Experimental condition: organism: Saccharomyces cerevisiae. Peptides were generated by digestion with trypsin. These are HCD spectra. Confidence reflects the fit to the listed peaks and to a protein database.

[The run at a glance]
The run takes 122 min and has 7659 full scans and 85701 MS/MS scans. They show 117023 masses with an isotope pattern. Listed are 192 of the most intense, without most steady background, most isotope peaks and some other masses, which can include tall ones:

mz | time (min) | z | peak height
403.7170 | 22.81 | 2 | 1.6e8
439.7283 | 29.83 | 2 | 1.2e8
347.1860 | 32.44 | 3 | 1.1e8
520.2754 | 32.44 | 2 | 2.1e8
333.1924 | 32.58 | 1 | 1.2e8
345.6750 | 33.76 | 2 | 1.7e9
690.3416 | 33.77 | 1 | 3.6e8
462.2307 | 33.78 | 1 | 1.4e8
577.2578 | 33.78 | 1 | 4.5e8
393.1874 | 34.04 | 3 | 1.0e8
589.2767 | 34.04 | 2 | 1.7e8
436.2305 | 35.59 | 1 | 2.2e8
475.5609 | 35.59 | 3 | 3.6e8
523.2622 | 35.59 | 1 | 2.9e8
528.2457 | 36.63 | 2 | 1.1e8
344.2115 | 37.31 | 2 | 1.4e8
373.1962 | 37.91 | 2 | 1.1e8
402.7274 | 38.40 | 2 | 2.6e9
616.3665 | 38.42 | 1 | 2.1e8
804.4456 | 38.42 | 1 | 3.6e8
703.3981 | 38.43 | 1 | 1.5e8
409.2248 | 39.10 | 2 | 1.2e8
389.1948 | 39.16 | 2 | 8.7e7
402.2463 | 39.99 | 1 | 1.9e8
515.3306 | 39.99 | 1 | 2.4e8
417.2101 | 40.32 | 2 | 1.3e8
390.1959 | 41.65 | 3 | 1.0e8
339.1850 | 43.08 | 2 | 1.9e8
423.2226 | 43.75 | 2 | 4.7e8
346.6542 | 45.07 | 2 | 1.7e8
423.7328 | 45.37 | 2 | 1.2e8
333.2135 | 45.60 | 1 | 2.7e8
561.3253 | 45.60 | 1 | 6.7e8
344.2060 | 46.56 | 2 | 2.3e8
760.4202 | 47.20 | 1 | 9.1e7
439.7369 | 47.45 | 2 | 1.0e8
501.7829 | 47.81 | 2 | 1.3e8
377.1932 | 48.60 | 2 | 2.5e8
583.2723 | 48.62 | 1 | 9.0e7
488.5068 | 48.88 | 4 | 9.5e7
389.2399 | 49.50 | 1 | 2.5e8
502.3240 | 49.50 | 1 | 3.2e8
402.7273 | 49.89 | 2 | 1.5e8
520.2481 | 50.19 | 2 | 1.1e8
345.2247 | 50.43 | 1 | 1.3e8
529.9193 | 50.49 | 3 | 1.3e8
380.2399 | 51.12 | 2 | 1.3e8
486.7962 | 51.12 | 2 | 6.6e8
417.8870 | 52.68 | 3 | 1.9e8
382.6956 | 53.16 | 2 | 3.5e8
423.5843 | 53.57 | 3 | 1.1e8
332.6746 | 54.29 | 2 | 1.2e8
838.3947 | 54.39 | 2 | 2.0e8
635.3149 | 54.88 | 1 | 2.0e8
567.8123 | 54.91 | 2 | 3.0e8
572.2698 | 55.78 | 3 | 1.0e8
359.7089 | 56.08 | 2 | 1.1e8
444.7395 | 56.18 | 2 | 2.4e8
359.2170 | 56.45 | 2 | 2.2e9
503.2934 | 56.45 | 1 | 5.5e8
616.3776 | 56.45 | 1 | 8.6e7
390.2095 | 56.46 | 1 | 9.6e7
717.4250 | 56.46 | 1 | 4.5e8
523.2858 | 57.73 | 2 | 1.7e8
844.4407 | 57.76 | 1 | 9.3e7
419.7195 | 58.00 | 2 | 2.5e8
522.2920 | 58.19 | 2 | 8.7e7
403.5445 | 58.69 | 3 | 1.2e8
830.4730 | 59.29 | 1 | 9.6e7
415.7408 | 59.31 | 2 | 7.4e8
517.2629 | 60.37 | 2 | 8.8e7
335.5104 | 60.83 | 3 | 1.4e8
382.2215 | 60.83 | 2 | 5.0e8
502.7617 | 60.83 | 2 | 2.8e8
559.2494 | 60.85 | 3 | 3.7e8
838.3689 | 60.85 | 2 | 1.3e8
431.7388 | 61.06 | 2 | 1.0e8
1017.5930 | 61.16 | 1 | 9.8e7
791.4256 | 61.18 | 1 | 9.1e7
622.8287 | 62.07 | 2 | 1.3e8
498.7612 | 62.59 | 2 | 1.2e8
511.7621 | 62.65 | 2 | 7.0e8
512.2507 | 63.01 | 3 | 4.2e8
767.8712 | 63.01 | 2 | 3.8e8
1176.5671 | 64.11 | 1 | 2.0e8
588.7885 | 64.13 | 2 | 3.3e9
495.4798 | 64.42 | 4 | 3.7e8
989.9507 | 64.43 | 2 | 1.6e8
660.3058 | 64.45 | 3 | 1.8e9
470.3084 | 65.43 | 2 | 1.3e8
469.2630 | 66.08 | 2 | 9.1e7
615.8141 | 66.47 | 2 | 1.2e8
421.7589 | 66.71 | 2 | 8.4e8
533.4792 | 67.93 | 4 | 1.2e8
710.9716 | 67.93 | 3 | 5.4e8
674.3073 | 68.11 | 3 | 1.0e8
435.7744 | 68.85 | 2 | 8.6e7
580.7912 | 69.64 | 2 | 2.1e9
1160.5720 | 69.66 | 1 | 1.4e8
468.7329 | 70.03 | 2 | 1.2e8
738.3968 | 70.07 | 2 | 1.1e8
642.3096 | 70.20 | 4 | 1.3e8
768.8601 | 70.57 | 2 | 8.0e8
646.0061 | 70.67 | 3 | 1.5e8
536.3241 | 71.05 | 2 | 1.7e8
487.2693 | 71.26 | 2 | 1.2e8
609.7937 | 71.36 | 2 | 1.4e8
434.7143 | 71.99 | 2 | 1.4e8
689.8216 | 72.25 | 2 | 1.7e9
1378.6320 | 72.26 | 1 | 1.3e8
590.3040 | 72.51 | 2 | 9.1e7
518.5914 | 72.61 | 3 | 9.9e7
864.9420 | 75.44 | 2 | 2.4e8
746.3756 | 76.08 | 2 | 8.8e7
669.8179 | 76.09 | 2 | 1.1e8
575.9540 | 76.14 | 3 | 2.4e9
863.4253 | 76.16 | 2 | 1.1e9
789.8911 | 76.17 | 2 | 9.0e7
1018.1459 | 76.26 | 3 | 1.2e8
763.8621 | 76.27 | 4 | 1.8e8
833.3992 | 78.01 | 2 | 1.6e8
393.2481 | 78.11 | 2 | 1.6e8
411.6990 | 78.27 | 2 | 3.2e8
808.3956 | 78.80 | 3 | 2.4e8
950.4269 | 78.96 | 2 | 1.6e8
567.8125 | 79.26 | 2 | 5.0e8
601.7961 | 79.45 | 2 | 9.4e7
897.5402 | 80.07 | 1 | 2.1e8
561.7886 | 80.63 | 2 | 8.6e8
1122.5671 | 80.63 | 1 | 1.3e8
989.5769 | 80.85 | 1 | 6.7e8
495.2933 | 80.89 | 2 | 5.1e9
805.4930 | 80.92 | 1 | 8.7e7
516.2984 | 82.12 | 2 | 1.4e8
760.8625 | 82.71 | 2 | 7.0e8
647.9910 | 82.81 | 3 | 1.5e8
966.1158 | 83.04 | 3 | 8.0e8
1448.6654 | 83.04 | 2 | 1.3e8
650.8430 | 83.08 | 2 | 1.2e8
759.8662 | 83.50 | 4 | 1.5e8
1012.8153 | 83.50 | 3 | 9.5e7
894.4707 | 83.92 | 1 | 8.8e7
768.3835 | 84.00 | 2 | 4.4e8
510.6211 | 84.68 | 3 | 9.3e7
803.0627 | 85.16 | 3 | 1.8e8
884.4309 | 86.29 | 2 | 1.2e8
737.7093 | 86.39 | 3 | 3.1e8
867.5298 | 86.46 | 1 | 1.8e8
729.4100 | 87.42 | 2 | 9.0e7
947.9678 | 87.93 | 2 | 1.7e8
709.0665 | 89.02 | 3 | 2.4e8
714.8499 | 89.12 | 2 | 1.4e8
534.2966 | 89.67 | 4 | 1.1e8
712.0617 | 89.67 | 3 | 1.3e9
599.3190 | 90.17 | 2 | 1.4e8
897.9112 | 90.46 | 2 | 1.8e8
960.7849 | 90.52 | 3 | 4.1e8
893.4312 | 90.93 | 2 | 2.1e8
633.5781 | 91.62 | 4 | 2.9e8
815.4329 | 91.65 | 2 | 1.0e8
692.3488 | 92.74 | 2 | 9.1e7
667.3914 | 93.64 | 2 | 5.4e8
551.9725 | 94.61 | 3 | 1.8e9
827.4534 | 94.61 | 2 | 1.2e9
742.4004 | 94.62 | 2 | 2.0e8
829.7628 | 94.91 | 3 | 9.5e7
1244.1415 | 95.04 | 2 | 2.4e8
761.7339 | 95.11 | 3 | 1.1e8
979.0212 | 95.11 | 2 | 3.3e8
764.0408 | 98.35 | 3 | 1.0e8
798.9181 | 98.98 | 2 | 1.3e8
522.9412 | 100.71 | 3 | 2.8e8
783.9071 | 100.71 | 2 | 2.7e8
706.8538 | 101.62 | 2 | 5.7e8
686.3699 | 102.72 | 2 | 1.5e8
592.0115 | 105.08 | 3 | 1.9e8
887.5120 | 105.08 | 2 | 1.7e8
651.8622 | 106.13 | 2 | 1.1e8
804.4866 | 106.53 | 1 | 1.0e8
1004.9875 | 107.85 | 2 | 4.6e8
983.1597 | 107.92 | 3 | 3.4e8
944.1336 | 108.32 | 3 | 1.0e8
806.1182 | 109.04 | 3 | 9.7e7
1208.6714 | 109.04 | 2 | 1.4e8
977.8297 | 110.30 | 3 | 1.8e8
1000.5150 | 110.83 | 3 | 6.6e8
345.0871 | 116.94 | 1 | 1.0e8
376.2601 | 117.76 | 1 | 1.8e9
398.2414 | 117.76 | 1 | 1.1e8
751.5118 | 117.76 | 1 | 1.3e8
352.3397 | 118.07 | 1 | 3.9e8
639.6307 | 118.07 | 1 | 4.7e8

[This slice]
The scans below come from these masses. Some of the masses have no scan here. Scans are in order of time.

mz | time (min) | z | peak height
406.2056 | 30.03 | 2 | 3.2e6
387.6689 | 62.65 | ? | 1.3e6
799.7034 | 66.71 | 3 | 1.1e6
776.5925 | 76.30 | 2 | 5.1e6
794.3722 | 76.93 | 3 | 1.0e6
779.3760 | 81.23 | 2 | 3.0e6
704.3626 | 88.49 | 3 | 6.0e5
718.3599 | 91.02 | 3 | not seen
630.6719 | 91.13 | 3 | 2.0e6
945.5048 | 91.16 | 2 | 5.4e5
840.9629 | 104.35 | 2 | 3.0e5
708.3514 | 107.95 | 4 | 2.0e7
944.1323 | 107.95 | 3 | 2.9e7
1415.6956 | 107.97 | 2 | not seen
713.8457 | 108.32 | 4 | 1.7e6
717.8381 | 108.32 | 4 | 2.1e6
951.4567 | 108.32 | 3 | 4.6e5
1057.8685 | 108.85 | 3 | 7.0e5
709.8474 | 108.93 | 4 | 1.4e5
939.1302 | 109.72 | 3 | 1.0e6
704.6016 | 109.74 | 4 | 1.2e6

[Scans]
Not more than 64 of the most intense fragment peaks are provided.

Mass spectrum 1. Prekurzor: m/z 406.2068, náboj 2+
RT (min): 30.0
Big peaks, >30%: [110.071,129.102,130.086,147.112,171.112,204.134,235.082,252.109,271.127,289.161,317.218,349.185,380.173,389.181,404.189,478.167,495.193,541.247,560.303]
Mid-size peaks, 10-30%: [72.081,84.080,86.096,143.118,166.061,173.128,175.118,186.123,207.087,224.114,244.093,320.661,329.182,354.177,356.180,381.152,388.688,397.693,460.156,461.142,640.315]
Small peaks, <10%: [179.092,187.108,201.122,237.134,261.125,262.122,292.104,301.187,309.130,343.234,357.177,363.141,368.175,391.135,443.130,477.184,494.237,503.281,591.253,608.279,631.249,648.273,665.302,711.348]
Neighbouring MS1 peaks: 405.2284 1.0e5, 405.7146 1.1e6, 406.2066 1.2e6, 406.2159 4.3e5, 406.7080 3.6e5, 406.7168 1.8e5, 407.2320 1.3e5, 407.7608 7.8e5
Annotation:
  84.080 Imm-K-NH3
  86.096 Imm-L/I
  110.071 Imm-H
  129.102 y1-H2O
  130.086 y1-NH3
  143.118 internal IG-CO
  147.112 y1
  171.112 internal IG
  186.123 y2-H2O
  187.108 y2-NH3
  204.134 y2
  224.114 a2
  235.082 b2-NH3
  244.093 internal GAD
  252.109 b2
  292.104 b3-NH3
  309.130 b3
  317.218 y3
  349.185 y7++
  357.177 internal GADI
  363.141 b4-NH3
  381.152 internal HGAD
  397.693 precursor-NH3++
  477.184 b5-H2O
  478.167 b5-NH3
  495.193 b5
  503.281 y5
  560.303 y6
  591.253 b6-NH3
  608.279 b6
  648.273 b7-NH3
  665.302 b7
Match: NHGADIGK (99%)

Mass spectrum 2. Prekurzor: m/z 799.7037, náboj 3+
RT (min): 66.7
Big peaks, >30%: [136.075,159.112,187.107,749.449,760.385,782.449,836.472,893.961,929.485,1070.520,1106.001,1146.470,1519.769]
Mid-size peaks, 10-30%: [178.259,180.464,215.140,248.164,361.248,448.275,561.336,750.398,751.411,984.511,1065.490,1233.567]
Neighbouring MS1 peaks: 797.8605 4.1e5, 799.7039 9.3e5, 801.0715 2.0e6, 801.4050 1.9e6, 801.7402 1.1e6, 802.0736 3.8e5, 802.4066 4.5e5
Annotation:
  136.075 Imm-Y
  159.112 a2
  187.107 b2
  215.140 internal TL
  248.164 y2
  361.248 y3
  448.275 y4
  749.449 y7
  836.472 y8
  1070.520 y10
  1106.001 y20++
  1146.470 b11-H2O
Match: SVTDQDSKDSTYSM(+15.99)SSTLSLTK (90%)

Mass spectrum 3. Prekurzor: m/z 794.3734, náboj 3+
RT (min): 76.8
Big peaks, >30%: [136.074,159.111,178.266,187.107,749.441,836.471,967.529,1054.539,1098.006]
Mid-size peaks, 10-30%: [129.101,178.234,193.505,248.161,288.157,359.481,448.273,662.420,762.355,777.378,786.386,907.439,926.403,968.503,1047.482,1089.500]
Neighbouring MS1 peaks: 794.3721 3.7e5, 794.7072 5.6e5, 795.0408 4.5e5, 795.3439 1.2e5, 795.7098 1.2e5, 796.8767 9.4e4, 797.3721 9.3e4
Relative to scan 2, the neutral mass is about 15.99 Da lighter. The peaks in common include that scan's b2, y2, y4, y7 and y8. Shifted by that mass, divided by the ion's charge: scan 2's y10 to 1054.539, y20++ to 1098.006.
Annotation:
  129.101 y1-H2O
  136.074 Imm-Y
  159.111 a2
  187.107 b2
  248.161 y2
  288.157 b3
  448.273 y4
  662.420 y6
  749.441 y7
  836.471 y8
  967.529 y9
  1047.482 y19++
  1054.539 y10
  1089.500 y20-NH3++
  1098.006 y20++
Match: SVTDQDSKDSTYSMSSTLSLTK (90%)

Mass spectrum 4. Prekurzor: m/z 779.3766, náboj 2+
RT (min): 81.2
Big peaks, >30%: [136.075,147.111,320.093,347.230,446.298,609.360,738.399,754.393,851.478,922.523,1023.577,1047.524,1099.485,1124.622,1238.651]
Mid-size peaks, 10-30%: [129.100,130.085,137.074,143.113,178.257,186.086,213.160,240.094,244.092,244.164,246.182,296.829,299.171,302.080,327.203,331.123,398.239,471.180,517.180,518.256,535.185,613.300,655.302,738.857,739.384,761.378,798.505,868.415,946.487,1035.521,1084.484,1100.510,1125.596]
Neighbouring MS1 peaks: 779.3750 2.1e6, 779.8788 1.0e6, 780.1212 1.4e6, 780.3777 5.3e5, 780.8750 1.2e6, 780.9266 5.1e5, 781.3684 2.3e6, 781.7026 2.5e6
Annotation:
  130.085 y1-NH3
  136.075 Imm-Y
  147.111 y1
  246.182 y2
  302.080 b3-H2O
  320.093 b3
  347.230 y3
  446.298 y4
  517.180 b5-H2O
  535.185 b5
  609.360 y5
  738.399 y6
  851.478 y7
  922.523 y8
  1023.577 y9
  1124.622 y10
  1238.651 y11
Match: DGM(+15.99)NTTALEYVTVK (99%)

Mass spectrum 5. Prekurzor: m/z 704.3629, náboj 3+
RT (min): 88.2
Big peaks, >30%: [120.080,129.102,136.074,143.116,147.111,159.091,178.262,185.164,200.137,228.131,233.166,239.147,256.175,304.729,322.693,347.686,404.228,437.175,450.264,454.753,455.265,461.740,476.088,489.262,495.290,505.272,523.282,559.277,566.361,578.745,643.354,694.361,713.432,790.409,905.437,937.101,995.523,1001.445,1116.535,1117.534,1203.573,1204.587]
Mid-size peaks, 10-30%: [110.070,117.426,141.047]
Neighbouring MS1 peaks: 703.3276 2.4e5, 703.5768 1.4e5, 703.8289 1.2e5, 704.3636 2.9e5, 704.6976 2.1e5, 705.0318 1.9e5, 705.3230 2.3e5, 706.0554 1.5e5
Annotation:
  120.080 b2-NH3++
  129.102 y1-H2O
  147.111 y1
  159.091 Imm-W
  239.147 b2-NH3
  256.175 b2
  347.686 b6++
  404.228 b7++
  454.753 b8++
  489.262 b9-H2O++
  643.354 y5
  694.361 b6
  790.409 y6
  905.437 y7
  995.523 b9
  1116.535 y9
  1117.534 y9 isotope
  1203.573 y10
  1204.587 y10 isotope
Match: VRPPPM(+15.99)LTSPNDFPNWVK (90%)

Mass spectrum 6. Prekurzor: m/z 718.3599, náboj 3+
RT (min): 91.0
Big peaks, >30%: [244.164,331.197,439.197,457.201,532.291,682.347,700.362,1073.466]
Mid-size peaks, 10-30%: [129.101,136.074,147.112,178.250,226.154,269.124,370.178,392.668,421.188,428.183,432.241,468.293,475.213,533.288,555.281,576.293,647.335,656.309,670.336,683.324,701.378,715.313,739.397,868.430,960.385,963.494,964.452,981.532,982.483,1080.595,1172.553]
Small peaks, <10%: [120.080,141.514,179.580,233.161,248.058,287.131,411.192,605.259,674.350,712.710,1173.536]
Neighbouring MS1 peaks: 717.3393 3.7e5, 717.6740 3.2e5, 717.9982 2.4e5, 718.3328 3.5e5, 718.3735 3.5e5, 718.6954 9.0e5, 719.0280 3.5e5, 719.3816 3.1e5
Annotation:
  129.101 y1-H2O
  147.112 y1
  532.291 y10-NH3++
  555.281 y5
  715.313 b6
  739.397 y7
  960.385 b8
  981.532 y9
  1073.466 b9
  1080.595 y10
  1172.553 b10
Match: RADEENC[+71.0371]AIVLEAIAEHAK (90%)

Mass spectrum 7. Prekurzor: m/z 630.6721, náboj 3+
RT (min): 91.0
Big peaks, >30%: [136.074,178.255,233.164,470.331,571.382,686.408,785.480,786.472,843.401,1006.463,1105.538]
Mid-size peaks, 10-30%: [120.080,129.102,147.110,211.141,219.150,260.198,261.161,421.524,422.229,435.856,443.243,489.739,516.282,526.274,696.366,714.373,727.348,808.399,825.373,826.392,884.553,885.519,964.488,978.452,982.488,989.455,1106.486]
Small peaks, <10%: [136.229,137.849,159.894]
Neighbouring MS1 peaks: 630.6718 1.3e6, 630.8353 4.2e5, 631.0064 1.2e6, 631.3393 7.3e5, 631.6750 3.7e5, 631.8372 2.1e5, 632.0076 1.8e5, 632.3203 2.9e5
Annotation:
  120.080 Imm-F
  129.102 y1-H2O
  136.074 Imm-Y
  147.110 y1
  233.164 internal FL-CO
  260.198 y2
  261.161 internal FL
  470.331 y4
  526.274 b5
  571.382 y5
  686.408 y6
  785.480 y7
  825.373 b8-H2O
  843.401 b8
  884.553 y8
  1006.463 b9
  1105.538 b10
Match: GFLHATSEYVVDTPLIK (99%)

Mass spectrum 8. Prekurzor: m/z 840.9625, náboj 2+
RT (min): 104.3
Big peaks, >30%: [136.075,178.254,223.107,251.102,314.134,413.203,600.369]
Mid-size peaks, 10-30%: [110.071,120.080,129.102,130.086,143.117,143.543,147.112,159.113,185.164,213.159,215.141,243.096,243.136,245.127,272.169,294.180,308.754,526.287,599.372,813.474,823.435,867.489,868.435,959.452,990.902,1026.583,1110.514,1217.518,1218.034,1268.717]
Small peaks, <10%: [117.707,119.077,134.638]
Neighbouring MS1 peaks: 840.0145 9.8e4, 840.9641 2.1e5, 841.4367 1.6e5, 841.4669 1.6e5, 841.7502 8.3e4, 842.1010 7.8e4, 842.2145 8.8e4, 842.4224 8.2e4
Annotation:
  129.102 y1-H2O
  130.086 y1-NH3
  147.112 y1
  185.164 internal VL-CO
  213.159 internal VL
  243.096 b2
  314.134 b3
  413.203 b4
  526.287 b5
  600.369 y6
  813.474 y8
  868.435 b8
  1026.583 y10
  1268.717 y12
Match: (+42.01)-AEAVLENVNVPAVVSK (99%)

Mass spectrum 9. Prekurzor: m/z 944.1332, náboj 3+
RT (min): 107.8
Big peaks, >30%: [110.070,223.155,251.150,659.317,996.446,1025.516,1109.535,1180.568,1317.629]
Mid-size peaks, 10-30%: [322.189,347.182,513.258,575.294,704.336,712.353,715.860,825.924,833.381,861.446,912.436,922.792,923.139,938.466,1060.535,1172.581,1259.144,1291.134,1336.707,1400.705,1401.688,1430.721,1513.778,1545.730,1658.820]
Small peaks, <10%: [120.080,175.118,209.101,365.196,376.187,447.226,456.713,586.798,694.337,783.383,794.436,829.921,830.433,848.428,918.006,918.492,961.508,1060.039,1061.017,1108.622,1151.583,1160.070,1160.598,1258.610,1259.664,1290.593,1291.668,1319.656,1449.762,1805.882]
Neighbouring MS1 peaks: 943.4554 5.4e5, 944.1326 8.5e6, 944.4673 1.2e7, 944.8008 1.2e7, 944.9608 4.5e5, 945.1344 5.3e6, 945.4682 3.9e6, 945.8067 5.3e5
Annotation:
  110.070 Imm-H
  120.080 Imm-F
  175.118 y1
  223.155 a2
  251.150 b2
  322.189 internal IHA
  347.182 b3-H2O
  365.196 b3
  376.187 internal FLD
  447.226 y4
  456.713 b8++
  513.258 b9++
  575.294 y5
  586.798 b10++
  659.317 y11++
  694.337 b6-H2O
  704.336 y6
  712.353 b6
  715.860 y12++
  783.383 b7
  825.924 b14++
  829.921 y14++
  833.381 y7
  848.428 b8-CH4SO
  861.446 b15++
  912.436 b8
  938.466 precursor-NH3+++
  996.446 y8
  1025.516 b9
  1060.039 y18++
  1060.535 y18++ isotope
  1109.535 y9
  1151.583 y20-NH3++
  1160.070 y20++
  1172.581 b10
  1180.568 y10
  1317.629 y11
  1319.656 b23-H2O++
  1336.707 b12-CH4SO
  1400.705 b12
  1430.721 y12
  1513.778 b13
  1545.730 y13
  1658.820 y14
  1805.882 y15
Match: HLNM(+15.99)TVAELFLDIHAIYEEQQGSR (99%)

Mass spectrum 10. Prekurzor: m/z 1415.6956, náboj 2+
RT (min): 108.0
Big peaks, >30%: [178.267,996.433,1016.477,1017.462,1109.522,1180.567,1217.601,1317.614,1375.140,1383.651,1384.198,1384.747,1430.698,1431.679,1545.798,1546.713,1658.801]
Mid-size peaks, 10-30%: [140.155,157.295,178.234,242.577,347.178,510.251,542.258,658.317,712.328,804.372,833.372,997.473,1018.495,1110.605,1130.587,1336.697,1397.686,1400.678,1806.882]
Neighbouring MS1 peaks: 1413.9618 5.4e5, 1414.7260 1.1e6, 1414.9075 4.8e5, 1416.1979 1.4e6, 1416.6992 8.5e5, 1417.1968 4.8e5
The same neutral mass as scan 9, in a different charge state and at about the same time. Recurring here: that scan's b12, y7, y8, y9, y10, y11, y12 and y14.
Annotation:
  347.178 b3-H2O
  833.372 y7
  996.433 y8
  1109.522 y9
  1180.567 y10
  1317.614 y11
  1383.651 b12-NH3
  1400.678 b12
  1430.698 y12
  1658.801 y14
Match: HLNM(+15.99)TVAELFLDIHAIYEEQQGSR (90%)

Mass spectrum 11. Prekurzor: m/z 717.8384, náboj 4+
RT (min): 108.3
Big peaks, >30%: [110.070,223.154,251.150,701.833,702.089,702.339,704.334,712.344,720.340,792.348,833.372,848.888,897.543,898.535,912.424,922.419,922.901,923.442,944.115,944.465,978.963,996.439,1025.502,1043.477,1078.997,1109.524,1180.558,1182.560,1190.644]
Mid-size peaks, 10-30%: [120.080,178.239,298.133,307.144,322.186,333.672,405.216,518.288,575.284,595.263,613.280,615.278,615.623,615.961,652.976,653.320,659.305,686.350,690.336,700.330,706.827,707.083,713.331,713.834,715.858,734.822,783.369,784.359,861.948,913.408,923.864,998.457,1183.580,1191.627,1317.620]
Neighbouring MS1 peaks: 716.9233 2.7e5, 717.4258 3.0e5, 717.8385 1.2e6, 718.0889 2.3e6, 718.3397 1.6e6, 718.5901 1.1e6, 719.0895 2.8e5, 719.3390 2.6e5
Relative to scan 9, this peptide measures about 37.95 Da heavier. The peaks in common include that scan's y6, y7, y8, y9, y10, y11, y11++ and y12++. Shifted by that mass, divided by the ion's charge: that scan's y14++ to 848.888, y18++ to 1078.997.
Annotation:
  110.070 Imm-H
  120.080 Imm-F
  223.154 a2
  251.150 b2
  298.133 b5-H2O++
  307.144 b5++
  322.186 internal IHA
  575.284 y5
  595.263 b5-H2O
  613.280 b5
  615.278 y15+++
  652.976 y16+++
  659.305 y11++
  704.334 y6
  712.344 b6
  713.331 precursor-H2O++++
  715.858 y12++
  783.369 b7
  792.348 y13++
  833.372 y7
  848.888 y14++
  912.424 b8
  913.408 y15-H2O++
  922.419 y15++
  978.963 y16++
  996.439 y8
  1025.502 b9
  1043.477 y17++
  1078.997 y18++
  1109.524 y9
  1180.558 y10
  1317.620 y11
Match: HLNM(+15.99)TVAELFLDIHAIYEEQQGSR with a calcium ion in place of two protons (+37.947 Da) (unlocalised) (90%)

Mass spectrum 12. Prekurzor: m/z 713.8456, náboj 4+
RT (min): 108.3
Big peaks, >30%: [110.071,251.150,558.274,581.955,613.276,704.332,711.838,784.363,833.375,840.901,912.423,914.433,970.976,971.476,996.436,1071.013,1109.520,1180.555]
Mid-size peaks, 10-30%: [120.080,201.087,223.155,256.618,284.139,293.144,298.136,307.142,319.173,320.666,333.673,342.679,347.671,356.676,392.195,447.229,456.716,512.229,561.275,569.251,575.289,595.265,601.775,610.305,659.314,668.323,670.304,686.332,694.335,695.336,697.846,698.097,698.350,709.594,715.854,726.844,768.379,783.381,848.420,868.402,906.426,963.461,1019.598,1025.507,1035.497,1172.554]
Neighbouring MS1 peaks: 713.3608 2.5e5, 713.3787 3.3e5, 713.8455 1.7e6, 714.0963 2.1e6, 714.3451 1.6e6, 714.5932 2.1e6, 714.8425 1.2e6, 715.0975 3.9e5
Compared with scan 9, the neutral mass is about 21.98 Da heavier. Shared peaks include scan 9's y5, y6, y7, y8, y9, y10, y11++ and y12++. Shifted by that mass, divided by the ion's charge: scan 9's y14++ to 840.901, y18++ to 1071.013.
Annotation:
  110.071 Imm-H
  120.080 Imm-F
  201.087 internal AE
  223.155 a2
  251.150 b2
  256.618 b4++
  298.136 b5-H2O++
  307.142 b5++
  319.173 y3
  347.671 b6-H2O++
  356.676 b6++
  392.195 b7++
  447.229 y4
  456.716 b8++
  512.229 b4
  558.274 b14+++
  575.289 y5
  581.955 b15+++
  595.265 b5-H2O
  613.276 b5
  659.314 y11++
  694.335 b6-H2O
  697.846 precursor-CH4SO++++
  698.097 precursor-CH4SO++++ isotope
  698.350 precursor-CH4SO++++ 2nd isotope
  704.332 y6
  709.594 precursor-NH3++++
  711.838 b12++
  715.854 y12++
  768.379 b13++
  783.381 b7
  784.363 y13++
  833.375 y7
  840.901 y14++
  848.420 b8-CH4SO
  912.423 b8
  914.433 y15++
  970.976 y16++
  971.476 y16++ isotope
  996.436 y8
  1025.507 b9
  1035.497 y17++
  1071.013 y18++
  1109.520 y9
  1180.555 y10
Match: HLNM(+15.99)TVAELFLDIHAIYEEQQGSR with a sodium ion in place of a proton (+21.982 Da) (unlocalised) (90%)

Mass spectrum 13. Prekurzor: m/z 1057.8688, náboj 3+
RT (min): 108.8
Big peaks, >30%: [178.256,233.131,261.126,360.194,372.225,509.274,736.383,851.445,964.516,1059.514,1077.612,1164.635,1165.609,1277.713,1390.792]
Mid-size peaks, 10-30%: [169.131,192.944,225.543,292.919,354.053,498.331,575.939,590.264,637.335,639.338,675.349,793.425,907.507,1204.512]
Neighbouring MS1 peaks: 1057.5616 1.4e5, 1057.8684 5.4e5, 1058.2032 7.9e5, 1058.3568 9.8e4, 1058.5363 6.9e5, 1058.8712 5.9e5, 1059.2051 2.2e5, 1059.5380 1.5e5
Annotation:
  233.131 a2
  261.126 b2
  360.194 b3
  372.225 y4
  509.274 y5
  637.335 y6
  851.445 y8
  964.516 y9
  1077.612 y10
  1164.635 y11
  1277.713 y12
  1390.792 y13
Match: M(+15.99)LVDDIGDFTVTNDGATILSLLDVQHPAGK (90%)

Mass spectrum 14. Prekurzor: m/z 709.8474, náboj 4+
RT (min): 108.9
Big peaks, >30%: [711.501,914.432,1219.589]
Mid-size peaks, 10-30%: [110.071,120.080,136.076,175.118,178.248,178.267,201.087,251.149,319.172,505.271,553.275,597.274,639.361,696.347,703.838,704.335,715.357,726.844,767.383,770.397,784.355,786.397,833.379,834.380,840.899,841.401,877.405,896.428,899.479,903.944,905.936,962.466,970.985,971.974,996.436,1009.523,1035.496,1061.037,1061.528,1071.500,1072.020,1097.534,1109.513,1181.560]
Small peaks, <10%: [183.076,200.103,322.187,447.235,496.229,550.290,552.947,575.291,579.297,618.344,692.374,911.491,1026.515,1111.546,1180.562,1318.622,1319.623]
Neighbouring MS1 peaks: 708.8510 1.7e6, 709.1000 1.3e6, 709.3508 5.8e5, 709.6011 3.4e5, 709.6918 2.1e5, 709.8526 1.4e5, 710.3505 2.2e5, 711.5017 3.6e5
Against scan 12, this peptide measures about 15.99 Da lighter. The peaks in common include that scan's y8, y9, y10, y13++, y14++, y15++, y16++ and y17++. Shifted by that mass: that scan's b4 to 496.229, b5 to 597.274, b7 to 767.383, b8 to 896.428, b9 to 1009.523.
Annotation:
  110.071 Imm-H
  120.080 Imm-F
  136.076 Imm-Y
  175.118 y1
  183.076 internal AE-H2O
  201.087 internal AE
  251.149 b2
  319.172 y3
  322.187 internal IHA
  447.235 y4
  496.229 b4
  552.947 b14+++
  575.291 y5
  597.274 b5
  696.347 b6
  703.838 b12++
  704.335 y6
  767.383 b7
  784.355 y13++
  833.379 y7
  834.380 y7 isotope
  840.899 y14++
  841.401 y14++ isotope
  896.428 b8
  905.936 y15-NH3++
  914.432 y15++
  962.466 y16-NH3++
  970.985 y16++
  996.436 y8
  1009.523 b9
  1035.496 y17++
  1109.513 y9
  1111.546 y19-H2O++
  1180.562 y10
Match: HLNMTVAELFLDIHAIYEEQQGSR with a sodium ion in place of a proton (+21.982 Da); the site is not settled (90%)

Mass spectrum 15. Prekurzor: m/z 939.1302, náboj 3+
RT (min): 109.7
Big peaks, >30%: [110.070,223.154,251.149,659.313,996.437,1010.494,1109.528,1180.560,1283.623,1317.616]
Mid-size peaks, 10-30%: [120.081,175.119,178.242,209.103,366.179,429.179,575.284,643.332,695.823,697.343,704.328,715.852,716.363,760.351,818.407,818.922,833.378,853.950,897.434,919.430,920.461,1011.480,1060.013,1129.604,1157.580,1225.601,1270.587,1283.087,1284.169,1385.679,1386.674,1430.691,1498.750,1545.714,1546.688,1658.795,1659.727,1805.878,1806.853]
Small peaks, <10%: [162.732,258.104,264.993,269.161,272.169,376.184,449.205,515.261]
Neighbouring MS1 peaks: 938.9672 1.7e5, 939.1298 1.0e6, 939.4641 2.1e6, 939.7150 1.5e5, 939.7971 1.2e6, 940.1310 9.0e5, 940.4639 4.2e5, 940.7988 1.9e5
Compared with scan 10, the neutral mass is about 15.01 Da lighter. The peaks in common include that scan's y7, y8, y9, y10, y11, y12 and y14. Shifted by that mass: that scan's b12 to 1385.679.
Annotation:
  110.070 Imm-H
  120.081 Imm-F
  175.119 y1
  209.103 internal HA
  223.154 a2
  251.149 b2
  366.179 b3
  376.184 internal FLD
  449.205 b8++
  575.284 y5
  659.313 y11++
  697.343 b6
  704.328 y6
  715.852 y12++
  818.407 b14++
  833.378 y7
  996.437 y8
  1010.494 b9
  1060.013 y18++
  1109.528 y9
  1157.580 b10
  1180.560 y10
  1225.601 y21++
  1317.616 y11
  1385.679 b12
  1386.674 b12 isotope
  1430.691 y12
  1498.750 b13
  1545.714 y13
  1658.795 y14
  1805.878 y15
Match: HLN(+0.98)MTVAELFLDIHAIYEEQQGSR (99%)

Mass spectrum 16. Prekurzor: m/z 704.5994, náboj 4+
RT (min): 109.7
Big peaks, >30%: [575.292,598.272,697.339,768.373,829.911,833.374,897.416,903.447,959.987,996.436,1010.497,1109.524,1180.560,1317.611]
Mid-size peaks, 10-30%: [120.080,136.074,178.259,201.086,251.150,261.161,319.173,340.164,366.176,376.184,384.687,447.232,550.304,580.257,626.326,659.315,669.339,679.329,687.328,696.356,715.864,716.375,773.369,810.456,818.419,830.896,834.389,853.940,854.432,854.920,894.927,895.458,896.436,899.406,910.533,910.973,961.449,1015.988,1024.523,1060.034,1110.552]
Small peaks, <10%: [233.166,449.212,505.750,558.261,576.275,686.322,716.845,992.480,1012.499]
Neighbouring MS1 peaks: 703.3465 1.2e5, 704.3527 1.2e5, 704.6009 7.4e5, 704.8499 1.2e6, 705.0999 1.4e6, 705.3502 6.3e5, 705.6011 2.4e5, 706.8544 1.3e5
Same neutral mass as scan 15, in a different charge state and at about the same time. Recurring here: that scan's y7, y8, y9, y10, y11, y11++, y12++ and y18++.
Annotation:
  120.080 Imm-F
  136.074 Imm-Y
  201.086 internal AE
  233.166 internal LF-CO
  251.150 b2
  261.161 internal LF
  319.173 y3
  340.164 b6-H2O++
  366.176 b3
  384.687 b7++
  447.232 y4
  449.212 b8++
  505.750 b9++
  558.261 y5-NH3
  575.292 y5
  580.257 b5-H2O
  598.272 b5
  659.315 y11++
  669.339 a6
  679.329 b6-H2O
  686.322 y6-H2O
  697.339 b6
  715.864 y12++
  768.373 b7
  773.369 y13++
  818.419 b14++
  829.911 y14++
  833.374 y7
  853.940 b15++
  894.927 y15-NH3++
  897.416 b8
  903.447 y15++
  959.987 y16++
  992.480 b9-H2O
  996.436 y8
  1010.497 b9
  1015.988 y17-NH3++
  1024.523 y17++
  1060.034 y18++
  1109.524 y9
  1180.560 y10
  1317.611 y11
Match: HLN(+0.98)MTVAELFLDIHAIYEEQQGSR (98%)

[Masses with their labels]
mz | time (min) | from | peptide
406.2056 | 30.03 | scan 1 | NHGADIGK
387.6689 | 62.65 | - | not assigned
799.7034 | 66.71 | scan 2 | SVTDQDSKDSTYSM(+15.99)SSTLSLTK
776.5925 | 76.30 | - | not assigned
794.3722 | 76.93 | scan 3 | SVTDQDSKDSTYSMSSTLSLTK
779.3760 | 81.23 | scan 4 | DGM(+15.99)NTTALEYVTVK
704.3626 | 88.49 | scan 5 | VRPPPM(+15.99)LTSPNDFPNWVK
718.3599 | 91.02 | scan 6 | RADEENC[+71.0371]AIVLEAIAEHAK
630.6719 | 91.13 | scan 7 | GFLHATSEYVVDTPLIK
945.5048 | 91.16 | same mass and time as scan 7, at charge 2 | GFLHATSEYVVDTPLIK
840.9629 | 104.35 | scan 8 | (+42.01)-AEAVLENVNVPAVVSK
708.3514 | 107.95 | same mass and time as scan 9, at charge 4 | HLNM(+15.99)TVAELFLDIHAIYEEQQGSR
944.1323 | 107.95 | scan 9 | HLNM(+15.99)TVAELFLDIHAIYEEQQGSR
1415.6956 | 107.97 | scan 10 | HLNM(+15.99)TVAELFLDIHAIYEEQQGSR
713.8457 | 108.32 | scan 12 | HLNM(+15.99)TVAELFLDIHAIYEEQQGSR with a sodium ion in place of a proton (+21.982 Da) (unlocalised)
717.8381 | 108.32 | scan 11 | HLNM(+15.99)TVAELFLDIHAIYEEQQGSR with a calcium ion in place of two protons (+37.947 Da); the site is not settled
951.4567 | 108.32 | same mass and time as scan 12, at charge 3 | HLNM(+15.99)TVAELFLDIHAIYEEQQGSR plus a sodium ion in place of a proton (+21.982 Da), site not determined
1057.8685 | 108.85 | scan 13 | M(+15.99)LVDDIGDFTVTNDGATILSLLDVQHPAGK
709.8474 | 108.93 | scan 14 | HLNMTVAELFLDIHAIYEEQQGSR and a sodium ion in place of a proton (+21.982 Da), position not fixed by the fragments
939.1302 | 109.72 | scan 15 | HLN(+0.98)MTVAELFLDIHAIYEEQQGSR
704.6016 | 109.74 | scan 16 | HLN(+0.98)MTVAELFLDIHAIYEEQQGSR